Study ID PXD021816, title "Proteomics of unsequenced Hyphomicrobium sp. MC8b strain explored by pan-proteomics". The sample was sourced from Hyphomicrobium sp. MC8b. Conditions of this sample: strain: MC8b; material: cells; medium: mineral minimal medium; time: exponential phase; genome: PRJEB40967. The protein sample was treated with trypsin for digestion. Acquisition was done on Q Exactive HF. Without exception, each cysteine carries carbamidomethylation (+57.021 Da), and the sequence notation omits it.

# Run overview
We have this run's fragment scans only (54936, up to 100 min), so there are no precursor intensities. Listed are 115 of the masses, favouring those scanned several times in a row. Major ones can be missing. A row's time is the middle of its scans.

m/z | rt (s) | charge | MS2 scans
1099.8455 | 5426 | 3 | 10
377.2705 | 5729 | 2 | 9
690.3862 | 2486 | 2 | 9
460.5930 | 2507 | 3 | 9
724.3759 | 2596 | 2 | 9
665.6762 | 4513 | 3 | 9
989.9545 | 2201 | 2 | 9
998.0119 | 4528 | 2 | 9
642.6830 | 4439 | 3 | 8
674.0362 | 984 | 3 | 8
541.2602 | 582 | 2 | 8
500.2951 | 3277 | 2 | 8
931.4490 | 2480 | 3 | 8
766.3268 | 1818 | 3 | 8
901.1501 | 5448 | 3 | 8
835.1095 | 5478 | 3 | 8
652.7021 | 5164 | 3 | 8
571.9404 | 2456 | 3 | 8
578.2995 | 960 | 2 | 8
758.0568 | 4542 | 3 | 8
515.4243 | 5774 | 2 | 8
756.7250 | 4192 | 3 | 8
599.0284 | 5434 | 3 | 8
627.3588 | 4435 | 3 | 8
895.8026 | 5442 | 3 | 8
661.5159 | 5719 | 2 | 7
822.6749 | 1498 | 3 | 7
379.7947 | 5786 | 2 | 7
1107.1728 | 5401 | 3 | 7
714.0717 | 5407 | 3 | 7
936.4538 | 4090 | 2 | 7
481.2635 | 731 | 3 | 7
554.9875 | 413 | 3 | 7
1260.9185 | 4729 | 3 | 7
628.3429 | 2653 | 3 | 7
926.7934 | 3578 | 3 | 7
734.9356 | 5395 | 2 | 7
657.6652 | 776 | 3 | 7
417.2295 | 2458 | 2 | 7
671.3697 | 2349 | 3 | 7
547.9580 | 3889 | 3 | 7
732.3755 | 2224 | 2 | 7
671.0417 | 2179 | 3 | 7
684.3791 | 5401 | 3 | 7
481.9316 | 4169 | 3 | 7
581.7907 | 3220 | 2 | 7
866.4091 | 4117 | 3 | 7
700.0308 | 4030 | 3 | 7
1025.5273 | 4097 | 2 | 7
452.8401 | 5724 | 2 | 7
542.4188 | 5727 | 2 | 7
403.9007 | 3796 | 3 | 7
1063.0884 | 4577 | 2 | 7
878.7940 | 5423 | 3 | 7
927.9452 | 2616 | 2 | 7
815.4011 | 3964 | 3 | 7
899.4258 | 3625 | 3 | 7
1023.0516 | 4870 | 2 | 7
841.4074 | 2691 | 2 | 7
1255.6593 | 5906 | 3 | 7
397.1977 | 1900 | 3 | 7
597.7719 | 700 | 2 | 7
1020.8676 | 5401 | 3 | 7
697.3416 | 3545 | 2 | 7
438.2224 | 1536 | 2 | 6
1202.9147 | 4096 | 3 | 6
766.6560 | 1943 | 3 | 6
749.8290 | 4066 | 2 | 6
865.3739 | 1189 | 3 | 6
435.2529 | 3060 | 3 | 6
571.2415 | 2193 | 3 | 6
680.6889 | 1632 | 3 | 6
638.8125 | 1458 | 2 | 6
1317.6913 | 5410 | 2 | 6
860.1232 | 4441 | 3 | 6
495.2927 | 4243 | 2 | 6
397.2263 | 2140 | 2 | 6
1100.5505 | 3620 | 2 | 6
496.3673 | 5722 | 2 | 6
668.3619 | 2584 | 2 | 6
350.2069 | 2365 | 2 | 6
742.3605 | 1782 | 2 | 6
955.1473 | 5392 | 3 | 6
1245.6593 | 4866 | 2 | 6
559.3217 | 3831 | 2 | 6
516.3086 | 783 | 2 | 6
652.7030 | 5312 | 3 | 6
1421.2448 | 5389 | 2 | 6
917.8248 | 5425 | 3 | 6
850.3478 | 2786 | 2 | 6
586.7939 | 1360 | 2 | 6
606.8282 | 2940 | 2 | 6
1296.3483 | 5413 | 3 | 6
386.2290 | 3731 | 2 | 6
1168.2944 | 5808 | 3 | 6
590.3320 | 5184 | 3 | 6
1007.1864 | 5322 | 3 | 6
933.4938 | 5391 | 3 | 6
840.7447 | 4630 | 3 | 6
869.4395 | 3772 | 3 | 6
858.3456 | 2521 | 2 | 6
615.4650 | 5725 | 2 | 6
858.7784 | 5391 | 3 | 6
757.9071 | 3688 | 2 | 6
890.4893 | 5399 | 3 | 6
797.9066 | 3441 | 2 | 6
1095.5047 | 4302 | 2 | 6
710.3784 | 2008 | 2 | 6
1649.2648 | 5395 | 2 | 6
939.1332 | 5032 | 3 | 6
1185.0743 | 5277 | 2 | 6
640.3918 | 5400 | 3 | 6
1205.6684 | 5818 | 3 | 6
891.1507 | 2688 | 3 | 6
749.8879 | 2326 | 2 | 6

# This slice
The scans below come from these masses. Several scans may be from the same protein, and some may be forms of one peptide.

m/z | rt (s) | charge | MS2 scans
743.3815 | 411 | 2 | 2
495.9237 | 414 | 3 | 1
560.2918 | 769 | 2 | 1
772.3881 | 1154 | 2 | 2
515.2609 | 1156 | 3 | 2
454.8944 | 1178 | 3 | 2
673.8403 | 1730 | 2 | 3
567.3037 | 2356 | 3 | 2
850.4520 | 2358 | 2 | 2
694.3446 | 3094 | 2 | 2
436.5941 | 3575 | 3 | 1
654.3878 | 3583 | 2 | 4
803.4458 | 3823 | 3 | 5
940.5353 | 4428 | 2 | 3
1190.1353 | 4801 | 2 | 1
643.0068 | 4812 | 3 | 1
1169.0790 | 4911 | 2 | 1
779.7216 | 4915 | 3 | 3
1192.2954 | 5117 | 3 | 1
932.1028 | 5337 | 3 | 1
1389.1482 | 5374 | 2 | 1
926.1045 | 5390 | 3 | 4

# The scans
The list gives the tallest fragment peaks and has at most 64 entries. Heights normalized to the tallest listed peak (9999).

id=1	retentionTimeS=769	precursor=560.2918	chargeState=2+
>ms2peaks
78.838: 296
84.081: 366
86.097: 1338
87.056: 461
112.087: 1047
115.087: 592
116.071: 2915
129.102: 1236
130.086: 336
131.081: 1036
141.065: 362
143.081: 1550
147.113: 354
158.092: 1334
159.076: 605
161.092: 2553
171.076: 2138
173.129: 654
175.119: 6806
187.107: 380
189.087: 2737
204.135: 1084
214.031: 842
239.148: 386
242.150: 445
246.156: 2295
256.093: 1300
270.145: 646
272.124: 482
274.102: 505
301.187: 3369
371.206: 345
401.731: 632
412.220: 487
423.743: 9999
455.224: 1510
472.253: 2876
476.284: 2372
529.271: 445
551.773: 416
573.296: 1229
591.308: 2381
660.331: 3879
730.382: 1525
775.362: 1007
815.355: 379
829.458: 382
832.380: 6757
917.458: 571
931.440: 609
Fragment assignments: 86.097 (imm. L/I), 112.087 (imm. R-NH3), 131.081 (a2), 141.065 (b2-H2O), 158.092 (y1-NH3), 159.076 (b2), 161.092 (int(TS-CO)), 171.076 (int(TS-H2O)), 175.119 (y1), 189.087 (int(TS)), 256.093 (b3-H2O), 274.102 (b3), 371.206 (int(DVR)), 423.743 (y7^2), 472.253 (y8-H2O^2), 476.284 (y4), 529.271 (b5), 551.773 (parent-NH3^2), 573.296 (y5-H2O), 591.308 (y5), 730.382 (y6-NH3), 815.355 (b8-NH3), 829.458 (y7-NH3), 832.380 (b8)
Rank 1: ASDVRDTSLR
Est. probability: 99%
Other possibilities: none

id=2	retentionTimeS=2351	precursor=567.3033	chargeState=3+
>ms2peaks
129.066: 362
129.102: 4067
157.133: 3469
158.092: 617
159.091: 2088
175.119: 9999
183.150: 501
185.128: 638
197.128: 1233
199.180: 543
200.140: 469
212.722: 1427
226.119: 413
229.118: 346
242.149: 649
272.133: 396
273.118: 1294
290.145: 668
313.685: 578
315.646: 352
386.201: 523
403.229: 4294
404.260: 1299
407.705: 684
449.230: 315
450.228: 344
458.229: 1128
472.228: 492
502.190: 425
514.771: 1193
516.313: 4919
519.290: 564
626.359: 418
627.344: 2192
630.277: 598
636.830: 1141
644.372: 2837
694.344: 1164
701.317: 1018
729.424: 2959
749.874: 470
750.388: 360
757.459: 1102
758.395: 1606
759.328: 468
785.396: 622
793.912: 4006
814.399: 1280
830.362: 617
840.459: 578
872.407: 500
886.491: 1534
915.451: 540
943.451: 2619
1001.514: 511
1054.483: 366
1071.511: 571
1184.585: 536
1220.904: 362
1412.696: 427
Fragment assignments: 157.133 (a2), 158.092 (y1-NH3), 175.119 (y1), 185.128 (b2), 200.140 (int(AK)), 229.118 (int(LD)), 242.149 (int(LQ)), 272.133 (y2-H2O), 273.118 (y2-NH3), 290.145 (y2), 313.685 (y5-H2O^2), 386.201 (y3-NH3), 403.229 (y3), 407.705 (b7^2), 472.228 (b8^2), 502.190 (int(DRDD)), 516.313 (y4), 626.359 (y5-H2O), 627.344 (y5-NH3), 636.830 (y10^2), 644.372 (y5), 694.344 (y11^2), 749.874 (y12-NH3^2), 757.459 (y6), 758.395 (y12^2), 785.396 (y13-NH3^2), 793.912 (y13^2), 814.399 (b7), 886.491 (y7), 915.451 (a8), 943.451 (b8), 1001.514 (y8), 1184.585 (b10)
Rank 1: LAKDRDDELQILDR
Est. probability: 99%
Other possibilities: none

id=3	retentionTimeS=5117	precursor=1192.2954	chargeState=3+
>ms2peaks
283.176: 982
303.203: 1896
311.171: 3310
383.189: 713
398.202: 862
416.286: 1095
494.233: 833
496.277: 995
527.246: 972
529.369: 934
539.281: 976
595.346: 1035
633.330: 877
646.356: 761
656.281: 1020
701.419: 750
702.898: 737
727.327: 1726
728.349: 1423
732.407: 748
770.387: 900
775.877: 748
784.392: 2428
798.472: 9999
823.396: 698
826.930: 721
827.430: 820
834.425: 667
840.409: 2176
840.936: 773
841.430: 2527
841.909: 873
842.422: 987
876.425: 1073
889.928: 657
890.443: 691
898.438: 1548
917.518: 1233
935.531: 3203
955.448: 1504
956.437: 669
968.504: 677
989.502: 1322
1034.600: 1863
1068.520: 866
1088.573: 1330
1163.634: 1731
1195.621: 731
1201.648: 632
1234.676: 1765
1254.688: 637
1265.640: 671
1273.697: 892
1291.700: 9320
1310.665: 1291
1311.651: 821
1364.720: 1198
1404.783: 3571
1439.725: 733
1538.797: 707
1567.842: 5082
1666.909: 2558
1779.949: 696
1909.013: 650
Fragment assignments: 303.203 (y3), 311.171 (int(PNV)), 398.202 (int(PNVS)), 416.286 (y4), 496.277 (int(PGDIL)), 527.246 (int(PNVSE)), 529.369 (y5), 539.281 (b5), 595.346 (int(PGDILV)), 646.356 (y13^2), 701.419 (y7), 702.898 (y14^2), 798.472 (y8), 889.928 (b17-NH3^2), 898.438 (b17^2), 917.518 (y9-H2O), 935.531 (y9), 955.448 (b9), 1034.600 (y10), 1068.520 (b10), 1163.634 (y11), 1234.676 (y12), 1273.697 (y13-H2O), 1291.700 (y13), 1310.665 (b12), 1311.651 (b25-H2O^2), 1404.783 (y14), 1567.842 (y15), 1666.909 (y16)
Rank 1: DIPNVSEEALKNLDEAGIVYIGAEVHPGDILVGK
Est. probability: 99%
Other possibilities: none

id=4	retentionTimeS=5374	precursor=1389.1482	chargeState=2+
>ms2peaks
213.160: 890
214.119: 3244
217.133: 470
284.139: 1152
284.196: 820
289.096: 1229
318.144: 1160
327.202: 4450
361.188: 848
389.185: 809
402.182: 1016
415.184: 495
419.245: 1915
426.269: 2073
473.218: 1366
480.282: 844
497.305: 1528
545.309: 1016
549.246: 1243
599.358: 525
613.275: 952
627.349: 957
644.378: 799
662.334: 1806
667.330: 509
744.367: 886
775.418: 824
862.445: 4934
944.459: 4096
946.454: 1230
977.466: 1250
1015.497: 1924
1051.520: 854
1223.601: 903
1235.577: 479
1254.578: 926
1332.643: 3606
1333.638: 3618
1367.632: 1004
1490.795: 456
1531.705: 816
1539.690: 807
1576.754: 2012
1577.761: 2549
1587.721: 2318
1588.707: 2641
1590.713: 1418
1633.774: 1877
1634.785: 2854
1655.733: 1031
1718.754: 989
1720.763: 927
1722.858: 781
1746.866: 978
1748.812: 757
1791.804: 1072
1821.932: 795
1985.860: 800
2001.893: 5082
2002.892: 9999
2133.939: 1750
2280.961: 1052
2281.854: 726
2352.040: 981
Fragment assignments: 214.119 (b2), 284.196 (int(LVA)), 327.202 (b3), 426.269 (b4), 480.282 (b5-NH3), 497.305 (b5), 549.246 (y4), 627.349 (b6-NH3), 644.378 (b6), 662.334 (y5), 775.418 (b7), 862.445 (y7), 977.466 (y8), 1235.577 (y10-H2O), 1367.632 (y11), 1587.721 (y13), 1718.754 (y14), 2001.893 (b17), 2002.892 (b17 M+1)
Rank 1: NVLVAFMPWMGYNFEDSILMNER at M+1
Est. probability: 95%
Other possibilities: none

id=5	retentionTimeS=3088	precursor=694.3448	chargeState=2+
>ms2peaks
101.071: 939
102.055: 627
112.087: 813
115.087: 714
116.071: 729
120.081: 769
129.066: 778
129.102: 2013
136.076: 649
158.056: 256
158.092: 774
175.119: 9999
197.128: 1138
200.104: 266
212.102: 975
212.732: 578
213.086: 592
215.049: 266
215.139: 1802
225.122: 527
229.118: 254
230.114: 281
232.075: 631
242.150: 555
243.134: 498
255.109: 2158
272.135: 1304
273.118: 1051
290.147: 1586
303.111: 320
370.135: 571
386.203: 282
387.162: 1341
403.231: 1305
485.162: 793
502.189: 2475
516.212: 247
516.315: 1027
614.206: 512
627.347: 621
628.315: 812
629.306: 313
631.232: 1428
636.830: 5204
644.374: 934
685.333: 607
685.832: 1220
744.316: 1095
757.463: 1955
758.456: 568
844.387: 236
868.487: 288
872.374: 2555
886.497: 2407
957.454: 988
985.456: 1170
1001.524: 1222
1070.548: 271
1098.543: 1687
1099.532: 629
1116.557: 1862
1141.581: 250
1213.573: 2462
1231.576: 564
Against scan 2, the neutral mass is about 312.21 Da lighter. Recurring here: that scan's y2, y3, y4, y5, y6, y7, y8 and y10^2. Moved by the same mass: that scan's b7 to 502.189 (b4 here), b8 to 631.232 (b5 here), b10 to 872.374 (b7 here).
Fragment assignments: 101.071 (imm. Q), 102.055 (imm. E), 112.087 (imm. R-NH3), 158.092 (y1-NH3), 175.119 (y1), 215.139 (int(EL-CO)), 225.122 (int(EL-H2O)), 229.118 (int(LD)), 242.150 (int(LQ)), 243.134 (int(EL)), 255.109 (b2-NH3), 272.135 (b2), 273.118 (y2-NH3), 290.147 (y2), 370.135 (b3-NH3), 386.203 (y3-NH3), 387.162 (b3), 403.231 (y3), 485.162 (b4-NH3), 502.189 (b4), 516.315 (y4), 614.206 (b5-NH3), 627.347 (y5-NH3), 628.315 (y10-NH3^2), 631.232 (b5), 636.830 (y10^2), 644.374 (y5), 685.333 (parent-H2O^2), 685.832 (parent-NH3^2), 744.316 (b6), 757.463 (y6), 868.487 (y7-H2O), 872.374 (b7), 886.497 (y7), 985.456 (b8), 1001.524 (y8), 1070.548 (a9), 1098.543 (b9), 1099.532 (y9-NH3), 1116.557 (y9), 1213.573 (b10)
Rank 1: DRDDELQILDR
Est. probability: 99%
Other possibilities: none

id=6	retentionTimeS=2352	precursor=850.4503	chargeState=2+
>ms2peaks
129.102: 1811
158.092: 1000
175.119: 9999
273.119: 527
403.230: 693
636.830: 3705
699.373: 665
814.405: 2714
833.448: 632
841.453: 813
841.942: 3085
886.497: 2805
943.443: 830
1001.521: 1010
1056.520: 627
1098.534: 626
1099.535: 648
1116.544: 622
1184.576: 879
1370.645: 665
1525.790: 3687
The same neutral mass as scan 2, at another charge and at about the same time. The peaks in common include that scan's b7, b8, b10, y1, y3, y7, y8 and y10^2.
Fragment assignments: 158.092 (y1-NH3), 175.119 (y1), 273.119 (y2-NH3), 403.230 (y3), 636.830 (y10^2), 699.373 (b6), 814.405 (b7), 841.453 (parent-H2O^2), 841.942 (parent-NH3^2), 886.497 (y7), 943.443 (b8), 1001.521 (y8), 1056.520 (b9), 1098.534 (y9-H2O), 1099.535 (y9-NH3), 1116.544 (y9), 1184.576 (b10), 1370.645 (y11-NH3), 1525.790 (b13)
Rank 1: LAKDRDDELQILDR
Est. probability: 99%
Other possibilities: none

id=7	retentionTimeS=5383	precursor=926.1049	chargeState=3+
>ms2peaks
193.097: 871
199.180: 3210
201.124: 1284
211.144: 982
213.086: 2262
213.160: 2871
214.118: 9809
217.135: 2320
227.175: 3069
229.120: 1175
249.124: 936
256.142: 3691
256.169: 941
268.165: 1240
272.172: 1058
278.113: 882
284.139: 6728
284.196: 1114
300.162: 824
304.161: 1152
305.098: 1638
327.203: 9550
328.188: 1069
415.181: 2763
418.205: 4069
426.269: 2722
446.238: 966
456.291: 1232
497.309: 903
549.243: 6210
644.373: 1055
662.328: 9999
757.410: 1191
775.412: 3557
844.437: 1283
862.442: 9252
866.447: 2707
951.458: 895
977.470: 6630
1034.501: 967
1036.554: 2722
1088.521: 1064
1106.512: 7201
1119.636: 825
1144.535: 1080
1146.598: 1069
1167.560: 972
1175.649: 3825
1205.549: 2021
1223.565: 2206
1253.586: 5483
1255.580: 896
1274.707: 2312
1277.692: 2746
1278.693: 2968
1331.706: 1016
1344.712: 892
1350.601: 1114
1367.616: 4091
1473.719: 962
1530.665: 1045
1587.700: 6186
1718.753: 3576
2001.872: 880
Fragment assignments: 199.180 (int(IL-CO)), 201.124 (int(SI)), 213.160 (int(VL)), 214.118 (b2), 227.175 (int(IL)), 256.142 (int(PW-CO)), 278.113 (int(YN)), 284.139 (int(PW)), 284.196 (int(LVA)), 304.161 (y2), 327.203 (b3), 415.181 (int(MPW)), 418.205 (y3), 426.269 (b4), 497.309 (b5), 549.243 (y4), 644.373 (b6), 662.328 (y5), 757.410 (b7-H2O), 775.412 (b7), 844.437 (y7-H2O), 862.442 (y7), 977.470 (y8), 1088.521 (y9-H2O), 1106.512 (y9), 1253.586 (y10), 1350.601 (y11-NH3), 1367.616 (y11), 1530.665 (y12), 1587.700 (y13), 1718.753 (y14), 2001.872 (b17)
Rank 1: NVLVAFMPWMGYNFEDSILMNER
Est. probability: 99%
Other possibilities: none

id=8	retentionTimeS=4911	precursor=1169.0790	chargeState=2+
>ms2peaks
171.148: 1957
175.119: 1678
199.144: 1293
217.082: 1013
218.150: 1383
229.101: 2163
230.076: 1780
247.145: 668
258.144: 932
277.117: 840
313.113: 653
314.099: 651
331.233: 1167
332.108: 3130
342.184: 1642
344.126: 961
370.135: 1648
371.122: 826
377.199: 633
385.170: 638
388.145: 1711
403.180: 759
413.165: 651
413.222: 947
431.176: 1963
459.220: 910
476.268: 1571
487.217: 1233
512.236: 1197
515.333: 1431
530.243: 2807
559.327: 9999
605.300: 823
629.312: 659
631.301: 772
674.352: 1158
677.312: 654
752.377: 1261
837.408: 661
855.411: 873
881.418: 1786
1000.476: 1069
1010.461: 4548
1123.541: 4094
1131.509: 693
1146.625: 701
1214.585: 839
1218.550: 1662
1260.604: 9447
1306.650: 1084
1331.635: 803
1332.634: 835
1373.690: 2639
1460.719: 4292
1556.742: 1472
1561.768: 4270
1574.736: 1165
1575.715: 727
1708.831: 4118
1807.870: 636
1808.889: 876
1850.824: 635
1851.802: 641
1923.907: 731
Fragment assignments: 171.148 (a2), 175.119 (y1), 199.144 (b2), 217.082 (int(SE)), 247.145 (int(VF)), 277.117 (int(EF)), 314.099 (int(SED-H2O)), 332.108 (int(SED)), 377.199 (y3), 431.176 (int(VSED)), 476.268 (y4), 512.236 (b5-H2O), 530.243 (b5), 605.300 (y5), 629.312 (b6), 752.377 (y6), 881.418 (y7), 1010.461 (y8), 1123.541 (y9), 1260.604 (y10), 1373.690 (y11), 1460.719 (y12), 1561.768 (y13), 1708.831 (y14)
Rank 1: VVSEDVFTSIHIEEFEVMAR
Est. probability: 99%
Other possibilities: none

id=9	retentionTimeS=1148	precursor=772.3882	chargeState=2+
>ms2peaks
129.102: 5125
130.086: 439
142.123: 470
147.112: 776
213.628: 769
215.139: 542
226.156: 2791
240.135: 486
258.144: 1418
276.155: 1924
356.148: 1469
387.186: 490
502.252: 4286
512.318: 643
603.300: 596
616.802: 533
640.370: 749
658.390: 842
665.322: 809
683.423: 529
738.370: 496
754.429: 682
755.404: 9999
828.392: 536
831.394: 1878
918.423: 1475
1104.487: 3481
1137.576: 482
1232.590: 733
Fragment assignments: 129.102 (y1-H2O), 130.086 (y1-NH3), 147.112 (y1), 215.139 (b2), 226.156 (int(PK)), 258.144 (y2-H2O), 276.155 (y2), 356.148 (int(PEE)), 387.186 (y3-H2O), 502.252 (y4), 603.300 (y5), 616.802 (y11^2), 665.322 (y12^2), 831.394 (y7), 918.423 (y8), 1104.487 (y10), 1232.590 (y11)
Rank 1: ITPKGESPMTPEEK
Est. probability: 99%
Other possibilities: none

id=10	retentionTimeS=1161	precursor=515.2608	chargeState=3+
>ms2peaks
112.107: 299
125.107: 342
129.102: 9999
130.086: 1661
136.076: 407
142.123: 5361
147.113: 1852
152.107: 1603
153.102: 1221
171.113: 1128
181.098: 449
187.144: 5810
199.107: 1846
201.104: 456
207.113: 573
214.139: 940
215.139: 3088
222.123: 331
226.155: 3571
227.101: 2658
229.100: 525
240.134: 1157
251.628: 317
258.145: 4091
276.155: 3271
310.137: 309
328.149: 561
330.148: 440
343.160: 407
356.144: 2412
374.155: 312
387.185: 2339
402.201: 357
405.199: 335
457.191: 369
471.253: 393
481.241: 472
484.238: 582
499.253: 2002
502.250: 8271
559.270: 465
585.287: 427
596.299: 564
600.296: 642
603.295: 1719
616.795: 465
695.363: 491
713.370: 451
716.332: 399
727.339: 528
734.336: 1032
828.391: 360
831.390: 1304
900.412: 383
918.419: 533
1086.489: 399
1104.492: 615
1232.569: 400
The same neutral mass as scan 9, in a different charge state and at about the same time. Recurring here: that scan's y2, y4, y5, y7, y8, y10, y11 and y11^2.
Fragment assignments: 129.102 (y1-H2O), 130.086 (y1-NH3), 147.113 (y1), 171.113 (int(TP-CO)), 181.098 (int(TP-H2O)), 187.144 (a2), 199.107 (int(TP)), 201.104 (int(PM-CO)), 215.139 (b2), 226.155 (int(PK)), 227.101 (int(PE)), 229.100 (int(PM)), 251.628 (y4^2), 258.145 (y2-H2O), 276.155 (y2), 310.137 (int(TPE-H2O)), 328.149 (int(TPE)), 330.148 (int(PMT)), 356.144 (int(PEE)), 387.185 (y3-H2O), 402.201 (int(KGES)), 405.199 (y3), 457.191 (int(TPEE)), 484.238 (y4-H2O), 499.253 (int(PKGES)), 502.250 (y4), 585.287 (y5-H2O), 596.299 (int(PKGESP)), 603.295 (y5), 616.795 (y11^2), 695.363 (b7-H2O), 713.370 (b7), 716.332 (y6-H2O), 734.336 (y6), 831.390 (y7), 900.412 (y8-H2O), 918.419 (y8), 1086.489 (y10-H2O), 1104.492 (y10), 1232.569 (y11)
Rank 1: ITPKGESPMTPEEK
Est. probability: 99%
Other possibilities: none

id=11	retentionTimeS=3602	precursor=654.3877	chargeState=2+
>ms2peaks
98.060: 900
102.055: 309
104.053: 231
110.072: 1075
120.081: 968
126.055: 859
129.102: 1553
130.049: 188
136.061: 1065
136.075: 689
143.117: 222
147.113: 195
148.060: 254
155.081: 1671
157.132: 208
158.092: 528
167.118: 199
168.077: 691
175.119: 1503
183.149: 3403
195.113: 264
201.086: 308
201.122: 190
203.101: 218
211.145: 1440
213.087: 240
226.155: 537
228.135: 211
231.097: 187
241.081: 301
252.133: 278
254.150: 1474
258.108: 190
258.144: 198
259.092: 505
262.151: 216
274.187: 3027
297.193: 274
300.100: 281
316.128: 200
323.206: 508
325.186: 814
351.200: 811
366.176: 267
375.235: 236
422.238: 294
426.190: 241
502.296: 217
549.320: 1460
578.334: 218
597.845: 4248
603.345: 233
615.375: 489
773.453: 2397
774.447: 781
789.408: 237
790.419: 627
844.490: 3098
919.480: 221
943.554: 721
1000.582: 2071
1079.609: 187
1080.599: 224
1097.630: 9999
Fragment assignments: 102.055 (imm. E), 155.081 (int(PG)), 158.092 (y1-NH3), 167.118 (int(PP-CO)), 175.119 (y1), 183.149 (a2), 195.113 (int(PP)), 211.145 (b2), 228.135 (int(GVA)), 252.133 (int(PPG)), 254.150 (int(PGV)), 274.187 (y2), 325.186 (int(PGVA)), 351.200 (int(PPGV)), 422.238 (int(PPGVA)), 502.296 (y4), 549.320 (y11^2), 597.845 (y12^2), 615.375 (y5), 773.453 (y7), 844.490 (y8), 943.554 (y9), 1000.582 (y10), 1079.609 (y11-H2O), 1080.599 (y11-NH3), 1097.630 (y11)
Rank 1: LPPGVAGTIVEVR
Est. probability: 99%
Other possibilities: none

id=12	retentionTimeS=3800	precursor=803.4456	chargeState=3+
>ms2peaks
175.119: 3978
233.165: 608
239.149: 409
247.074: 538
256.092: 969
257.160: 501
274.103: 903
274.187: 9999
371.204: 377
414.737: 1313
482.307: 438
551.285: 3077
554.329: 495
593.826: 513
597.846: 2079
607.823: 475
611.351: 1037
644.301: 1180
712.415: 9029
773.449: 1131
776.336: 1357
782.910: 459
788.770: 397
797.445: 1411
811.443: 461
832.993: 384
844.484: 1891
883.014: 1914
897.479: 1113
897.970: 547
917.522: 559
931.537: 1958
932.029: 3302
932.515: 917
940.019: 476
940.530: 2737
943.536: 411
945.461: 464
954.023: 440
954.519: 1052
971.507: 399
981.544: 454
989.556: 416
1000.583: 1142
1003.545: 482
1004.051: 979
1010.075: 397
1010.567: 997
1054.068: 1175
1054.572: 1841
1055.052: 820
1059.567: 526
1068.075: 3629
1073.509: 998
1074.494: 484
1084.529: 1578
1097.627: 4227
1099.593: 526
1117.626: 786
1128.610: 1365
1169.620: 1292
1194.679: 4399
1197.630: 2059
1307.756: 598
Compared with scan 11, this peptide measures about 1100.55 Da heavier. Recurring here: that scan's y1, y2, y7, y8, y10, y11 and y12^2.
Fragment assignments: 175.119 (y1), 256.092 (b3-H2O), 257.160 (y2-NH3), 274.103 (b3), 274.187 (y2), 371.204 (int(DVR)), 551.285 (b10^2), 597.846 (y12^2), 607.823 (b11^2), 644.301 (b6), 712.415 (y20^3), 773.449 (y7), 797.445 (parent-H2O^3), 844.484 (y8), 883.014 (y17^2), 897.479 (b18^2), 931.537 (y18-H2O^2), 932.029 (y18-NH3^2), 940.530 (y18^2), 945.461 (b9), 954.023 (b19^2), 1000.583 (y10), 1003.545 (b20^2), 1004.051 (b20^2 M+1), 1010.075 (y19-NH3^2), 1059.567 (b21-NH3^2), 1068.075 (b21^2), 1084.529 (b10-NH3), 1097.627 (y11), 1117.626 (b22^2), 1194.679 (y12), 1197.630 (b11-NH3), 1307.756 (y13)
Rank 1: ASDVRDTSLRLPPGVAGTIVEVR
Est. probability: 99%
Other possibilities: none

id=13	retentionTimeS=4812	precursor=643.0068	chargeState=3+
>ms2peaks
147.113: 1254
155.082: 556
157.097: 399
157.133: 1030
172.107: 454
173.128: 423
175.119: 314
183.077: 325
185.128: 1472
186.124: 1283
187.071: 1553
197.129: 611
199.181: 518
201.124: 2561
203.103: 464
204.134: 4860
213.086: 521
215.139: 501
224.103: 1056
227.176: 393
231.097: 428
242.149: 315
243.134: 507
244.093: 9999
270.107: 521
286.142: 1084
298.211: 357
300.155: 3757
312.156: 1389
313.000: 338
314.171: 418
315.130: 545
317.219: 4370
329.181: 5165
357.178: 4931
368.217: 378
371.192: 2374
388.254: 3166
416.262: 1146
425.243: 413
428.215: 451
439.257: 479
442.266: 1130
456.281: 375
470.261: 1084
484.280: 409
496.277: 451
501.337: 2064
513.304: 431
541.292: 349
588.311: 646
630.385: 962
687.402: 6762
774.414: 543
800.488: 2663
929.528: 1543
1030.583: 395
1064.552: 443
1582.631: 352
Fragment assignments: 147.113 (y1), 155.082 (int(GP)), 157.133 (int(IA-CO)), 185.128 (int(IA)), 186.124 (y2-H2O), 187.071 (int(AD)), 199.181 (int(II-CO)), 203.103 (int(TE-CO)), 204.134 (y2), 213.086 (int(TE-H2O)), 215.139 (int(EL-CO)), 227.176 (int(II)), 231.097 (int(TE)), 242.149 (int(ALG)), 243.134 (int(EL)), 244.093 (b3), 270.107 (int(DGP)), 286.142 (int(GDI)), 298.211 (int(IIA)), 300.155 (int(IAD)), 314.171 (int(ELA)), 317.219 (y3), 329.181 (a4), 357.178 (b4), 371.192 (int(GELA)), 388.254 (y4), 442.266 (a5), 470.261 (b5), 501.337 (y5), 513.304 (a6), 541.292 (b6), 630.385 (y6), 687.402 (y7), 800.488 (y8), 929.528 (y9), 1030.583 (y10)
Rank 1: AGDIIADGPSTELGELALGK
Est. probability: 99%
Other possibilities: none

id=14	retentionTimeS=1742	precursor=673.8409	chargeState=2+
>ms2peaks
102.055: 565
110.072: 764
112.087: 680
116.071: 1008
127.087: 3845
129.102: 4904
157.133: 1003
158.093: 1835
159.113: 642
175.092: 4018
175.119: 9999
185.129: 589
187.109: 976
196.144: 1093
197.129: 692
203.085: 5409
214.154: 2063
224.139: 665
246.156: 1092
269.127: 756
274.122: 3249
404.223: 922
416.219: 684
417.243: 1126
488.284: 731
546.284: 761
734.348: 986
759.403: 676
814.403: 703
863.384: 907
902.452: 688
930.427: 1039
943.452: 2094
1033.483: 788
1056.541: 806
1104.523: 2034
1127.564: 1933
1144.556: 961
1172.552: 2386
Fragment assignments: 102.055 (imm. E), 112.087 (imm. R-NH3), 157.133 (int(AI-CO)), 158.093 (y1-NH3), 175.092 (a2), 175.119 (y1), 185.129 (int(AI)), 203.085 (b2), 274.122 (b3), 416.219 (y6^2), 417.243 (y3), 546.284 (y4), 814.403 (y6-NH3), 930.427 (b8), 943.452 (y7-NH3), 1056.541 (y8-NH3), 1127.564 (y9-NH3), 1144.556 (a10), 1172.552 (b10)
Rank 1: AMAIEREEIER
Est. probability: 99%
Other possibilities: none

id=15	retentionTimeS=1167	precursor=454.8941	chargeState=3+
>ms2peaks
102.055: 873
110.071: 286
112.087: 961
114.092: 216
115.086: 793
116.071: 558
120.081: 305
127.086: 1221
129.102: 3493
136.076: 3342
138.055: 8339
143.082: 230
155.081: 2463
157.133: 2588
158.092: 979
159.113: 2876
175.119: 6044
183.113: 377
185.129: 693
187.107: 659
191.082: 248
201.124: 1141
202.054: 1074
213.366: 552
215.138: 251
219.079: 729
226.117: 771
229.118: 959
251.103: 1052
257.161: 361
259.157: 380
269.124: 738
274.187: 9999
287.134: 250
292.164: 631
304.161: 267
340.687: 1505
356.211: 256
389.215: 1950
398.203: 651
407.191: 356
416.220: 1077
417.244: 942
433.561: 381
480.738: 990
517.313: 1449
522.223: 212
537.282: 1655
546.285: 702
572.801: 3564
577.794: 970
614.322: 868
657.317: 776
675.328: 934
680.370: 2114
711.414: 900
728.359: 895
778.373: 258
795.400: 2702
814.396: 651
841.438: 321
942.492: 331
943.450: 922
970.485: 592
Compared with scan 14, this peptide measures about 15.99 Da heavier. Recurring here: scan 14's y1, y3, y4 and y6^2. Moved by the same mass: that scan's b2 to 219.079.
Fragment assignments: 102.055 (imm. E), 112.087 (imm. R-NH3), 155.081 (b2-CH4SO), 158.092 (y1-NH3), 175.119 (y1), 191.082 (a2), 219.079 (b2), 226.117 (b3-CH4SO), 287.134 (y2-NH3), 304.161 (y2), 416.220 (y6^2), 417.244 (y3), 433.561 (parent-CH4SO^3), 480.738 (y7^2), 537.282 (y8^2), 546.285 (y4), 572.801 (y9^2), 657.317 (y5-H2O), 675.328 (y5), 814.396 (y6-NH3), 943.450 (y7-NH3)
Rank 1: AM[Oxidation]AIEREEIER
Est. probability: 99%
Other possibilities: none

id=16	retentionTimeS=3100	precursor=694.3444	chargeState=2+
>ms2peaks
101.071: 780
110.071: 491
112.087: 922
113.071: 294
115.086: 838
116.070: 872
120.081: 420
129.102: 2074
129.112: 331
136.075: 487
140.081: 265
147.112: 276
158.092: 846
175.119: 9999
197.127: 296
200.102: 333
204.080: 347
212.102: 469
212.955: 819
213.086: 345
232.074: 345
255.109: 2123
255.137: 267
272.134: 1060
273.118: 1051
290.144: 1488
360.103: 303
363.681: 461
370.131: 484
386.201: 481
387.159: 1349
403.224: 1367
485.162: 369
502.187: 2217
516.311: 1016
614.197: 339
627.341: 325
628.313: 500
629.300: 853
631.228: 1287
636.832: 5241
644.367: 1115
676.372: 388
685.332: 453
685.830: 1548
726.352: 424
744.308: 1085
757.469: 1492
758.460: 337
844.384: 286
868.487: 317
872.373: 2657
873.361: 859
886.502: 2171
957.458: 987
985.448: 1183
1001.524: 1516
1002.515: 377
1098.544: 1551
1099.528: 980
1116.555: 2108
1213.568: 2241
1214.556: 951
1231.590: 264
The same precursor as scan 5 and at about the same time. Recurring here: scan 5's y3, y4, y5, y6, y7, y8, y9 and y10^2.
Fragment assignments: 101.071 (imm. Q), 112.087 (imm. R-NH3), 129.112 (imm. R), 158.092 (y1-NH3), 175.119 (y1), 255.109 (b2-NH3), 272.134 (b2), 273.118 (y2-NH3), 290.144 (y2), 360.103 (int(DDE)), 370.131 (b3-NH3), 386.201 (y3-NH3), 387.159 (b3), 403.224 (y3), 485.162 (b4-NH3), 502.187 (b4), 516.311 (y4), 614.197 (b5-NH3), 627.341 (y5-NH3), 628.313 (y10-NH3^2), 631.228 (b5), 636.832 (y10^2), 644.367 (y5), 685.332 (parent-H2O^2), 685.830 (parent-NH3^2), 744.308 (b6), 757.469 (y6), 868.487 (y7-H2O), 872.373 (b7), 886.502 (y7), 957.458 (a8), 985.448 (b8), 1001.524 (y8), 1098.544 (b9), 1099.528 (y9-NH3), 1116.555 (y9), 1213.568 (b10)
Rank 1: DRDDELQILDR
Est. probability: 99%
Other possibilities: none

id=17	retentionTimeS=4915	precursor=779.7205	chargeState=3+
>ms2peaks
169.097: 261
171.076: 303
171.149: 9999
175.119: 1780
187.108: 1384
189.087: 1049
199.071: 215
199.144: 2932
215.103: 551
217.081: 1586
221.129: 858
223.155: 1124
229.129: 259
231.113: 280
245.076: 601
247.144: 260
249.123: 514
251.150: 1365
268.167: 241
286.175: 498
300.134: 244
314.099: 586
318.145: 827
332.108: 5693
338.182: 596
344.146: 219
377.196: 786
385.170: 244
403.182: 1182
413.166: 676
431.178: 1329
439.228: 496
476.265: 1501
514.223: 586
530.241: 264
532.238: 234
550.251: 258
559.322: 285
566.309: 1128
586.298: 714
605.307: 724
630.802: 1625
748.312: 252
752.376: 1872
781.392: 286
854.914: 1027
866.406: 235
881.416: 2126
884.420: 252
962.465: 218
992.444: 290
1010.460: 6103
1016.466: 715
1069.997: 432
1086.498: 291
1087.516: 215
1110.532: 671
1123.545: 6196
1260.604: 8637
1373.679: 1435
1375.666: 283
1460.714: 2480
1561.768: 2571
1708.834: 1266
The same neutral mass as scan 8, at another charge and at about the same time. Recurring here: scan 8's y7, y8, y9, y10, y11, y12, y13 and y14.
Fragment assignments: 169.097 (int(VS-H2O)), 171.076 (int(TS-H2O)), 171.149 (a2), 175.119 (y1), 187.108 (int(VS)), 189.087 (int(TS)), 199.071 (int(SE-H2O)), 199.144 (b2), 215.103 (int(DV)), 217.081 (int(SE)), 221.129 (int(FT-CO)), 223.155 (int(IH-CO)), 229.129 (y2-NH3), 231.113 (int(FT-H2O)), 245.076 (int(ED)), 247.144 (int(VF)), 249.123 (int(FT)), 251.150 (int(IH)), 268.167 (b3-H2O), 286.175 (b3), 314.099 (int(SED-H2O)), 332.108 (int(SED)), 338.182 (int(SIH)), 344.146 (int(EDV)), 377.196 (y3), 431.178 (int(VSED)), 439.228 (int(TSIH)), 476.265 (y4), 530.241 (b5), 605.307 (y5), 630.802 (y10^2), 752.376 (y6), 781.392 (y13^2), 854.914 (y14^2), 881.416 (y7), 992.444 (y8-H2O), 1010.460 (y8), 1069.997 (y18^2), 1110.532 (y19-H2O^2), 1123.545 (y9), 1260.604 (y10), 1373.679 (y11), 1460.714 (y12), 1561.768 (y13), 1708.834 (y14)
Rank 1: VVSEDVFTSIHIEEFEVMAR
Est. probability: 99%
Other possibilities: none

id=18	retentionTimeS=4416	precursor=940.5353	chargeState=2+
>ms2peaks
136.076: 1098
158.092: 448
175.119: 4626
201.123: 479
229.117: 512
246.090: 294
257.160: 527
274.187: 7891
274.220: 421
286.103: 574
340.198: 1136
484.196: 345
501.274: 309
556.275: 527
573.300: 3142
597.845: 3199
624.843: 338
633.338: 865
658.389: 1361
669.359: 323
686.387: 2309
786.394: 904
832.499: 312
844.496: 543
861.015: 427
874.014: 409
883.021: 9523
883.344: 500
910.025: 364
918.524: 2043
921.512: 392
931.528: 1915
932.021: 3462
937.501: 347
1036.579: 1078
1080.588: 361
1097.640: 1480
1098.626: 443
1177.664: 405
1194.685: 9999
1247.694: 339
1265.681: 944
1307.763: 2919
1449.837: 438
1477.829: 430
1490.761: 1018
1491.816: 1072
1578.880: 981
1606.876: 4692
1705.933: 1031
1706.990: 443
Against scan 12, this peptide measures about 528.26 Da lighter. Shared peaks include scan 12's y1, y2, y8, y11, y12, y12^2, y13 and y17^2. Moved by the same mass, divided by the ion's charge: scan 12's b18^2 to 633.338 (b13^2 here).
Fragment assignments: 158.092 (y1-NH3), 175.119 (y1), 201.123 (int(SL)), 229.117 (int(VE)), 257.160 (y2-NH3), 274.187 (y2), 286.103 (b3-H2O), 556.275 (b5-NH3), 573.300 (b5), 597.845 (y12^2), 624.843 (b13-NH3^2), 633.338 (b13^2), 658.389 (a6), 669.359 (b6-NH3), 686.387 (b6), 832.499 (y16^2), 844.496 (y8), 874.014 (y17-H2O^2), 883.021 (y17^2), 931.528 (parent-H2O^2), 932.021 (parent-NH3^2), 937.501 (b9), 1036.579 (b10), 1080.588 (y11-NH3), 1097.640 (y11), 1177.664 (y12-NH3), 1194.685 (y12), 1247.694 (b13-H2O), 1265.681 (b13), 1307.763 (y13), 1449.837 (a15), 1477.829 (b15), 1578.880 (a16), 1606.876 (b16), 1705.933 (b17)
Rank 1: DTSLRLPPGVAGTIVEVR
Est. probability: 99%
Other possibilities: none

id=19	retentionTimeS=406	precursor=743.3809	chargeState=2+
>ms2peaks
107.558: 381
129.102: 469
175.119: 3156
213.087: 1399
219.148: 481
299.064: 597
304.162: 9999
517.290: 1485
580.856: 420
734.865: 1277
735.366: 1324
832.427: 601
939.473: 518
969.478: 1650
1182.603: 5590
Fragment assignments: 175.119 (y1), 219.148 (a2), 304.162 (y2), 517.290 (b4), 734.865 (parent-NH3^2), 735.366 (parent-NH3^2 M+1), 939.473 (b8), 969.478 (y8), 1182.603 (b10)
Rank 1: VFNRHGVEKDER
Est. probability: 90%
Other possibilities: none

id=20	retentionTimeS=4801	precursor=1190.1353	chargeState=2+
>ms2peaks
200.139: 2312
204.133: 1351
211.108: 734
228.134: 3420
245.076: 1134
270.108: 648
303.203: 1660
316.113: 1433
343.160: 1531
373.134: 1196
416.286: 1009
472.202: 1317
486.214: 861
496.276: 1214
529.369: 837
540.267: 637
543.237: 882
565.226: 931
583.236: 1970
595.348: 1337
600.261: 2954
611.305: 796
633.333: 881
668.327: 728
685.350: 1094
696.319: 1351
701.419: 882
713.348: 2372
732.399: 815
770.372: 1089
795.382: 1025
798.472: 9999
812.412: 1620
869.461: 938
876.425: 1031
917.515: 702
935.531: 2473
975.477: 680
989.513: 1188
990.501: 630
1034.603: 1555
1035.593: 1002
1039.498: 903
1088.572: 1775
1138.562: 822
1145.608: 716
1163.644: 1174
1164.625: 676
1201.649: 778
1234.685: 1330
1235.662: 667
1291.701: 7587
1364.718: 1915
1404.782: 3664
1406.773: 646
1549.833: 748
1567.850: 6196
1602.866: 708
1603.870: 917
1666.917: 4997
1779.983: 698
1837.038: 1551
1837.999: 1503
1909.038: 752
Relative to scan 3, the neutral mass is about 1195.61 Da lighter. Shared peaks include that scan's y9, y10, y11, y12, y13, y14, y15 and y16.
Fragment assignments: 200.139 (a2), 204.133 (y2), 211.108 (b2-NH3), 228.134 (b2), 245.076 (int(DE)), 270.108 (int(PGD)), 303.203 (y3), 316.113 (int(DEA)), 343.160 (b3), 373.134 (int(DEAG)), 416.286 (y4), 472.202 (b4), 496.276 (int(PGDIL)), 529.369 (y5), 543.237 (b5), 583.236 (b6-NH3), 595.348 (int(PGDILV)), 600.261 (b6), 685.350 (a7), 696.319 (b7-NH3), 701.419 (y7), 713.348 (b7), 795.382 (b8-NH3), 798.472 (y8), 812.412 (b8), 917.515 (y9-H2O), 935.531 (y9), 975.477 (b9), 1034.603 (y10), 1088.572 (b10), 1163.644 (y11), 1234.685 (y12), 1291.701 (y13), 1404.782 (y14), 1549.833 (y15-H2O), 1567.850 (y15), 1666.917 (y16), 1779.983 (y17), 1837.038 (y18)
Rank 1: NLDEAGIVYIGAEVHPGDILVGK
Est. probability: 99%
Other possibilities: none

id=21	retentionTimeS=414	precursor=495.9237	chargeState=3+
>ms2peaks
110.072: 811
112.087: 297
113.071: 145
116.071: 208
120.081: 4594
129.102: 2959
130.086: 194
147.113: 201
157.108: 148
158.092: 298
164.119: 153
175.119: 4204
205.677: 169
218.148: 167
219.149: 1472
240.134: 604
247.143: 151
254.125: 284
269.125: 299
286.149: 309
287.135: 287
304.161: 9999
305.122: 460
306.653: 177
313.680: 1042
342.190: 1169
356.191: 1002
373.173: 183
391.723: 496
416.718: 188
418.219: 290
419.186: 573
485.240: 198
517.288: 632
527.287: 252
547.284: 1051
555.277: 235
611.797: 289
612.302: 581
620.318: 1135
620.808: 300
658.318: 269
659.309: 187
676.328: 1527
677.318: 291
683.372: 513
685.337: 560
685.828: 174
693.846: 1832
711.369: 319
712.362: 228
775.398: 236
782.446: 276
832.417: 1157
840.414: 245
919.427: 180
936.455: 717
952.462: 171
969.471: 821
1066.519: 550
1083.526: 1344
The same neutral mass as scan 19, at another charge and at about the same time. Shared peaks include scan 19's b4, y1, y2 and y8.
Fragment assignments: 110.072 (imm. H), 112.087 (imm. R-NH3), 120.081 (imm. F), 157.108 (y1-H2O), 158.092 (y1-NH3), 175.119 (y1), 219.149 (a2), 247.143 (b2), 286.149 (y2-H2O), 287.135 (y2-NH3), 304.161 (y2), 356.191 (b6^2), 373.173 (int(EKD)), 416.718 (y7^2), 418.219 (int(FNR)), 419.186 (y3), 485.240 (y8^2), 517.288 (b4), 547.284 (y4), 555.277 (int(FNRH)), 611.797 (y10-NH3^2), 620.318 (y10^2), 658.318 (y5-H2O), 659.309 (y5-NH3), 676.328 (y5), 683.372 (a6), 685.337 (y11-NH3^2), 693.846 (y11^2), 711.369 (b6), 775.398 (y6), 832.417 (y7), 952.462 (y8-NH3), 969.471 (y8)
Rank 1: VFNRHGVEKDER
Est. probability: 99%
Other possibilities: none

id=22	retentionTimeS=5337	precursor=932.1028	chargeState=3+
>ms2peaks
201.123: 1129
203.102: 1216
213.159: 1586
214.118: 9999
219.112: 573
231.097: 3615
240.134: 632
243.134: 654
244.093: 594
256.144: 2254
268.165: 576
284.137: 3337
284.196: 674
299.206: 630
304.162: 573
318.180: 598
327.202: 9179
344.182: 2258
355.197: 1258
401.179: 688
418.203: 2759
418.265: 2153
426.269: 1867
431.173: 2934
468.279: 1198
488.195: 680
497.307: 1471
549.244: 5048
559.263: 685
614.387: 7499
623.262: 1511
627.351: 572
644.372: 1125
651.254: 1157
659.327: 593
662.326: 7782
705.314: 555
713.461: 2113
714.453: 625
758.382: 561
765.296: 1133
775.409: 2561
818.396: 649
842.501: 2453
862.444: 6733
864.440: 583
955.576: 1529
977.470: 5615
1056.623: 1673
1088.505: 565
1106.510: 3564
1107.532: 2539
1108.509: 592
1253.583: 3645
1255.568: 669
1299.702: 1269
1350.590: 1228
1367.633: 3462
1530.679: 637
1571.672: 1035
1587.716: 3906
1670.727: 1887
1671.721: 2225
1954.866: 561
Fragment assignments: 201.123 (int(SI)), 213.159 (int(VL)), 214.118 (b2), 219.112 (int(AF)), 244.093 (int(NE)), 256.144 (int(PW-CO)), 284.137 (int(PW)), 284.196 (int(LVA)), 299.206 (a3), 304.162 (y2), 318.180 (int(VAF)), 327.202 (b3), 401.179 (y3-NH3), 418.203 (y3), 426.269 (b4), 431.173 (int(M[Oxidation]PW)), 497.307 (b5), 549.244 (y4), 627.351 (b6-NH3), 644.372 (b6), 662.326 (y5), 758.382 (y6-NH3), 775.409 (y6), 862.444 (y7), 977.470 (y8), 1088.505 (y9-H2O), 1106.510 (y9), 1253.583 (y10), 1350.590 (y11-NH3), 1367.633 (y11), 1530.679 (y12), 1587.716 (y13)
Rank 1: NVLVAFM[Oxidation]PWMGYNFEDSILMNER at M+2
Est. probability: 45%
Other possibilities: NVLVAFMPWM[Oxidation]GYNFEDSILMNER at M+2, 30%; NVLVAFMPW[Oxidation]MGYNFEDSILMNER at M+2, 15%; NVLVAFMP[Oxidation]WMGYNFEDSILMNER at M+2, 5%
Too few site-determining ions to place the modification firmly.

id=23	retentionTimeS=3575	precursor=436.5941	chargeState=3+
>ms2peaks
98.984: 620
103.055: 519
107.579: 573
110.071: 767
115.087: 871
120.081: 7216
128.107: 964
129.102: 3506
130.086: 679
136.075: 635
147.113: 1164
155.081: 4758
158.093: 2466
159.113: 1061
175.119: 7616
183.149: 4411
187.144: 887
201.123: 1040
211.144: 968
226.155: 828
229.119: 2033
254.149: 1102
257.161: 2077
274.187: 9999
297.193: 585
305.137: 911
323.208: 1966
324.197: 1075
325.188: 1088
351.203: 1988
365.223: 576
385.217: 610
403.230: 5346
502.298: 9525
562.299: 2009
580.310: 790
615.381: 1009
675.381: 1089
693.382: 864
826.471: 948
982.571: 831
The same neutral mass as scan 11, at another charge and at about the same time. Shared peaks include that scan's b2, y1, y2, y4 and y5.
Fragment assignments: 155.081 (int(PG)), 158.093 (y1-NH3), 175.119 (y1), 183.149 (a2), 201.123 (int(VE-CO)), 211.144 (b2), 229.119 (int(VE)), 254.149 (int(PGV)), 257.161 (y2-NH3), 274.187 (y2), 325.188 (int(PGVA)), 351.203 (int(PPGV)), 385.217 (y3-H2O), 403.230 (y3), 502.298 (y4), 615.381 (y5), 675.381 (b8-H2O), 826.471 (y8-H2O), 982.571 (y10-H2O)
Rank 1: LPPGVAGTIVEVR
Est. probability: 99%
Other possibilities: none

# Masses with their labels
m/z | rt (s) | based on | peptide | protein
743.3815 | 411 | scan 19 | VFNRHGVEKDER | rpoB
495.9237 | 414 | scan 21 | VFNRHGVEKDER | rpoB
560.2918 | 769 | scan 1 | ASDVRDTSLR | rpoB
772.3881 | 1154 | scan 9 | ITPKGESPMTPEEK | rpoB
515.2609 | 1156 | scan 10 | ITPKGESPMTPEEK | rpoB
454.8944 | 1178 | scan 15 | AM[Oxidation]AIEREEIER | rpoB
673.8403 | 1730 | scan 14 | AMAIEREEIER | rpoB
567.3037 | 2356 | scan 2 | LAKDRDDELQILDR | rpoB
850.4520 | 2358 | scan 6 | LAKDRDDELQILDR | rpoB
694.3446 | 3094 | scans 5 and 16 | DRDDELQILDR | rpoB
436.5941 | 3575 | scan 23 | LPPGVAGTIVEVR | rpoB
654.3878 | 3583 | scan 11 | LPPGVAGTIVEVR | rpoB
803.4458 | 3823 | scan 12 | ASDVRDTSLRLPPGVAGTIVEVR | rpoB
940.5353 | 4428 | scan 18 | DTSLRLPPGVAGTIVEVR | rpoB
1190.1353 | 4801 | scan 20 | NLDEAGIVYIGAEVHPGDILVGK | rpoB
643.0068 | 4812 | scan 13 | AGDIIADGPSTELGELALGK | rpoB
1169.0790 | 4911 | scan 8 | VVSEDVFTSIHIEEFEVMAR | rpoB
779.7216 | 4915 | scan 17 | VVSEDVFTSIHIEEFEVMAR | rpoB
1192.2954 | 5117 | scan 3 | DIPNVSEEALKNLDEAGIVYIGAEVHPGDILVGK | rpoB
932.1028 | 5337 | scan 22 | NVLVAFM[Oxidation]PWMGYNFEDSILMNER at M+2 (site uncertain) | rpoB
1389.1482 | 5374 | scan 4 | NVLVAFMPWMGYNFEDSILMNER at M+1 | rpoB
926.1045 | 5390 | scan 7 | NVLVAFMPWMGYNFEDSILMNER | rpoB

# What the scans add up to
- Scans 1, 2, 3, 4, 5, 6, 7, 8, 9, 10, 11, 12, 13, 14, 15, 16, 17, 18, 19, 20, 21, 22 and 23: 14 peptides of DNA-directed RNA polymerase subunit beta (rpoB, N0BCF3, Hyphomicrobium denitrificans). These scans cover residues 787-849, 861-908 and 918-977 of its 1383 residues.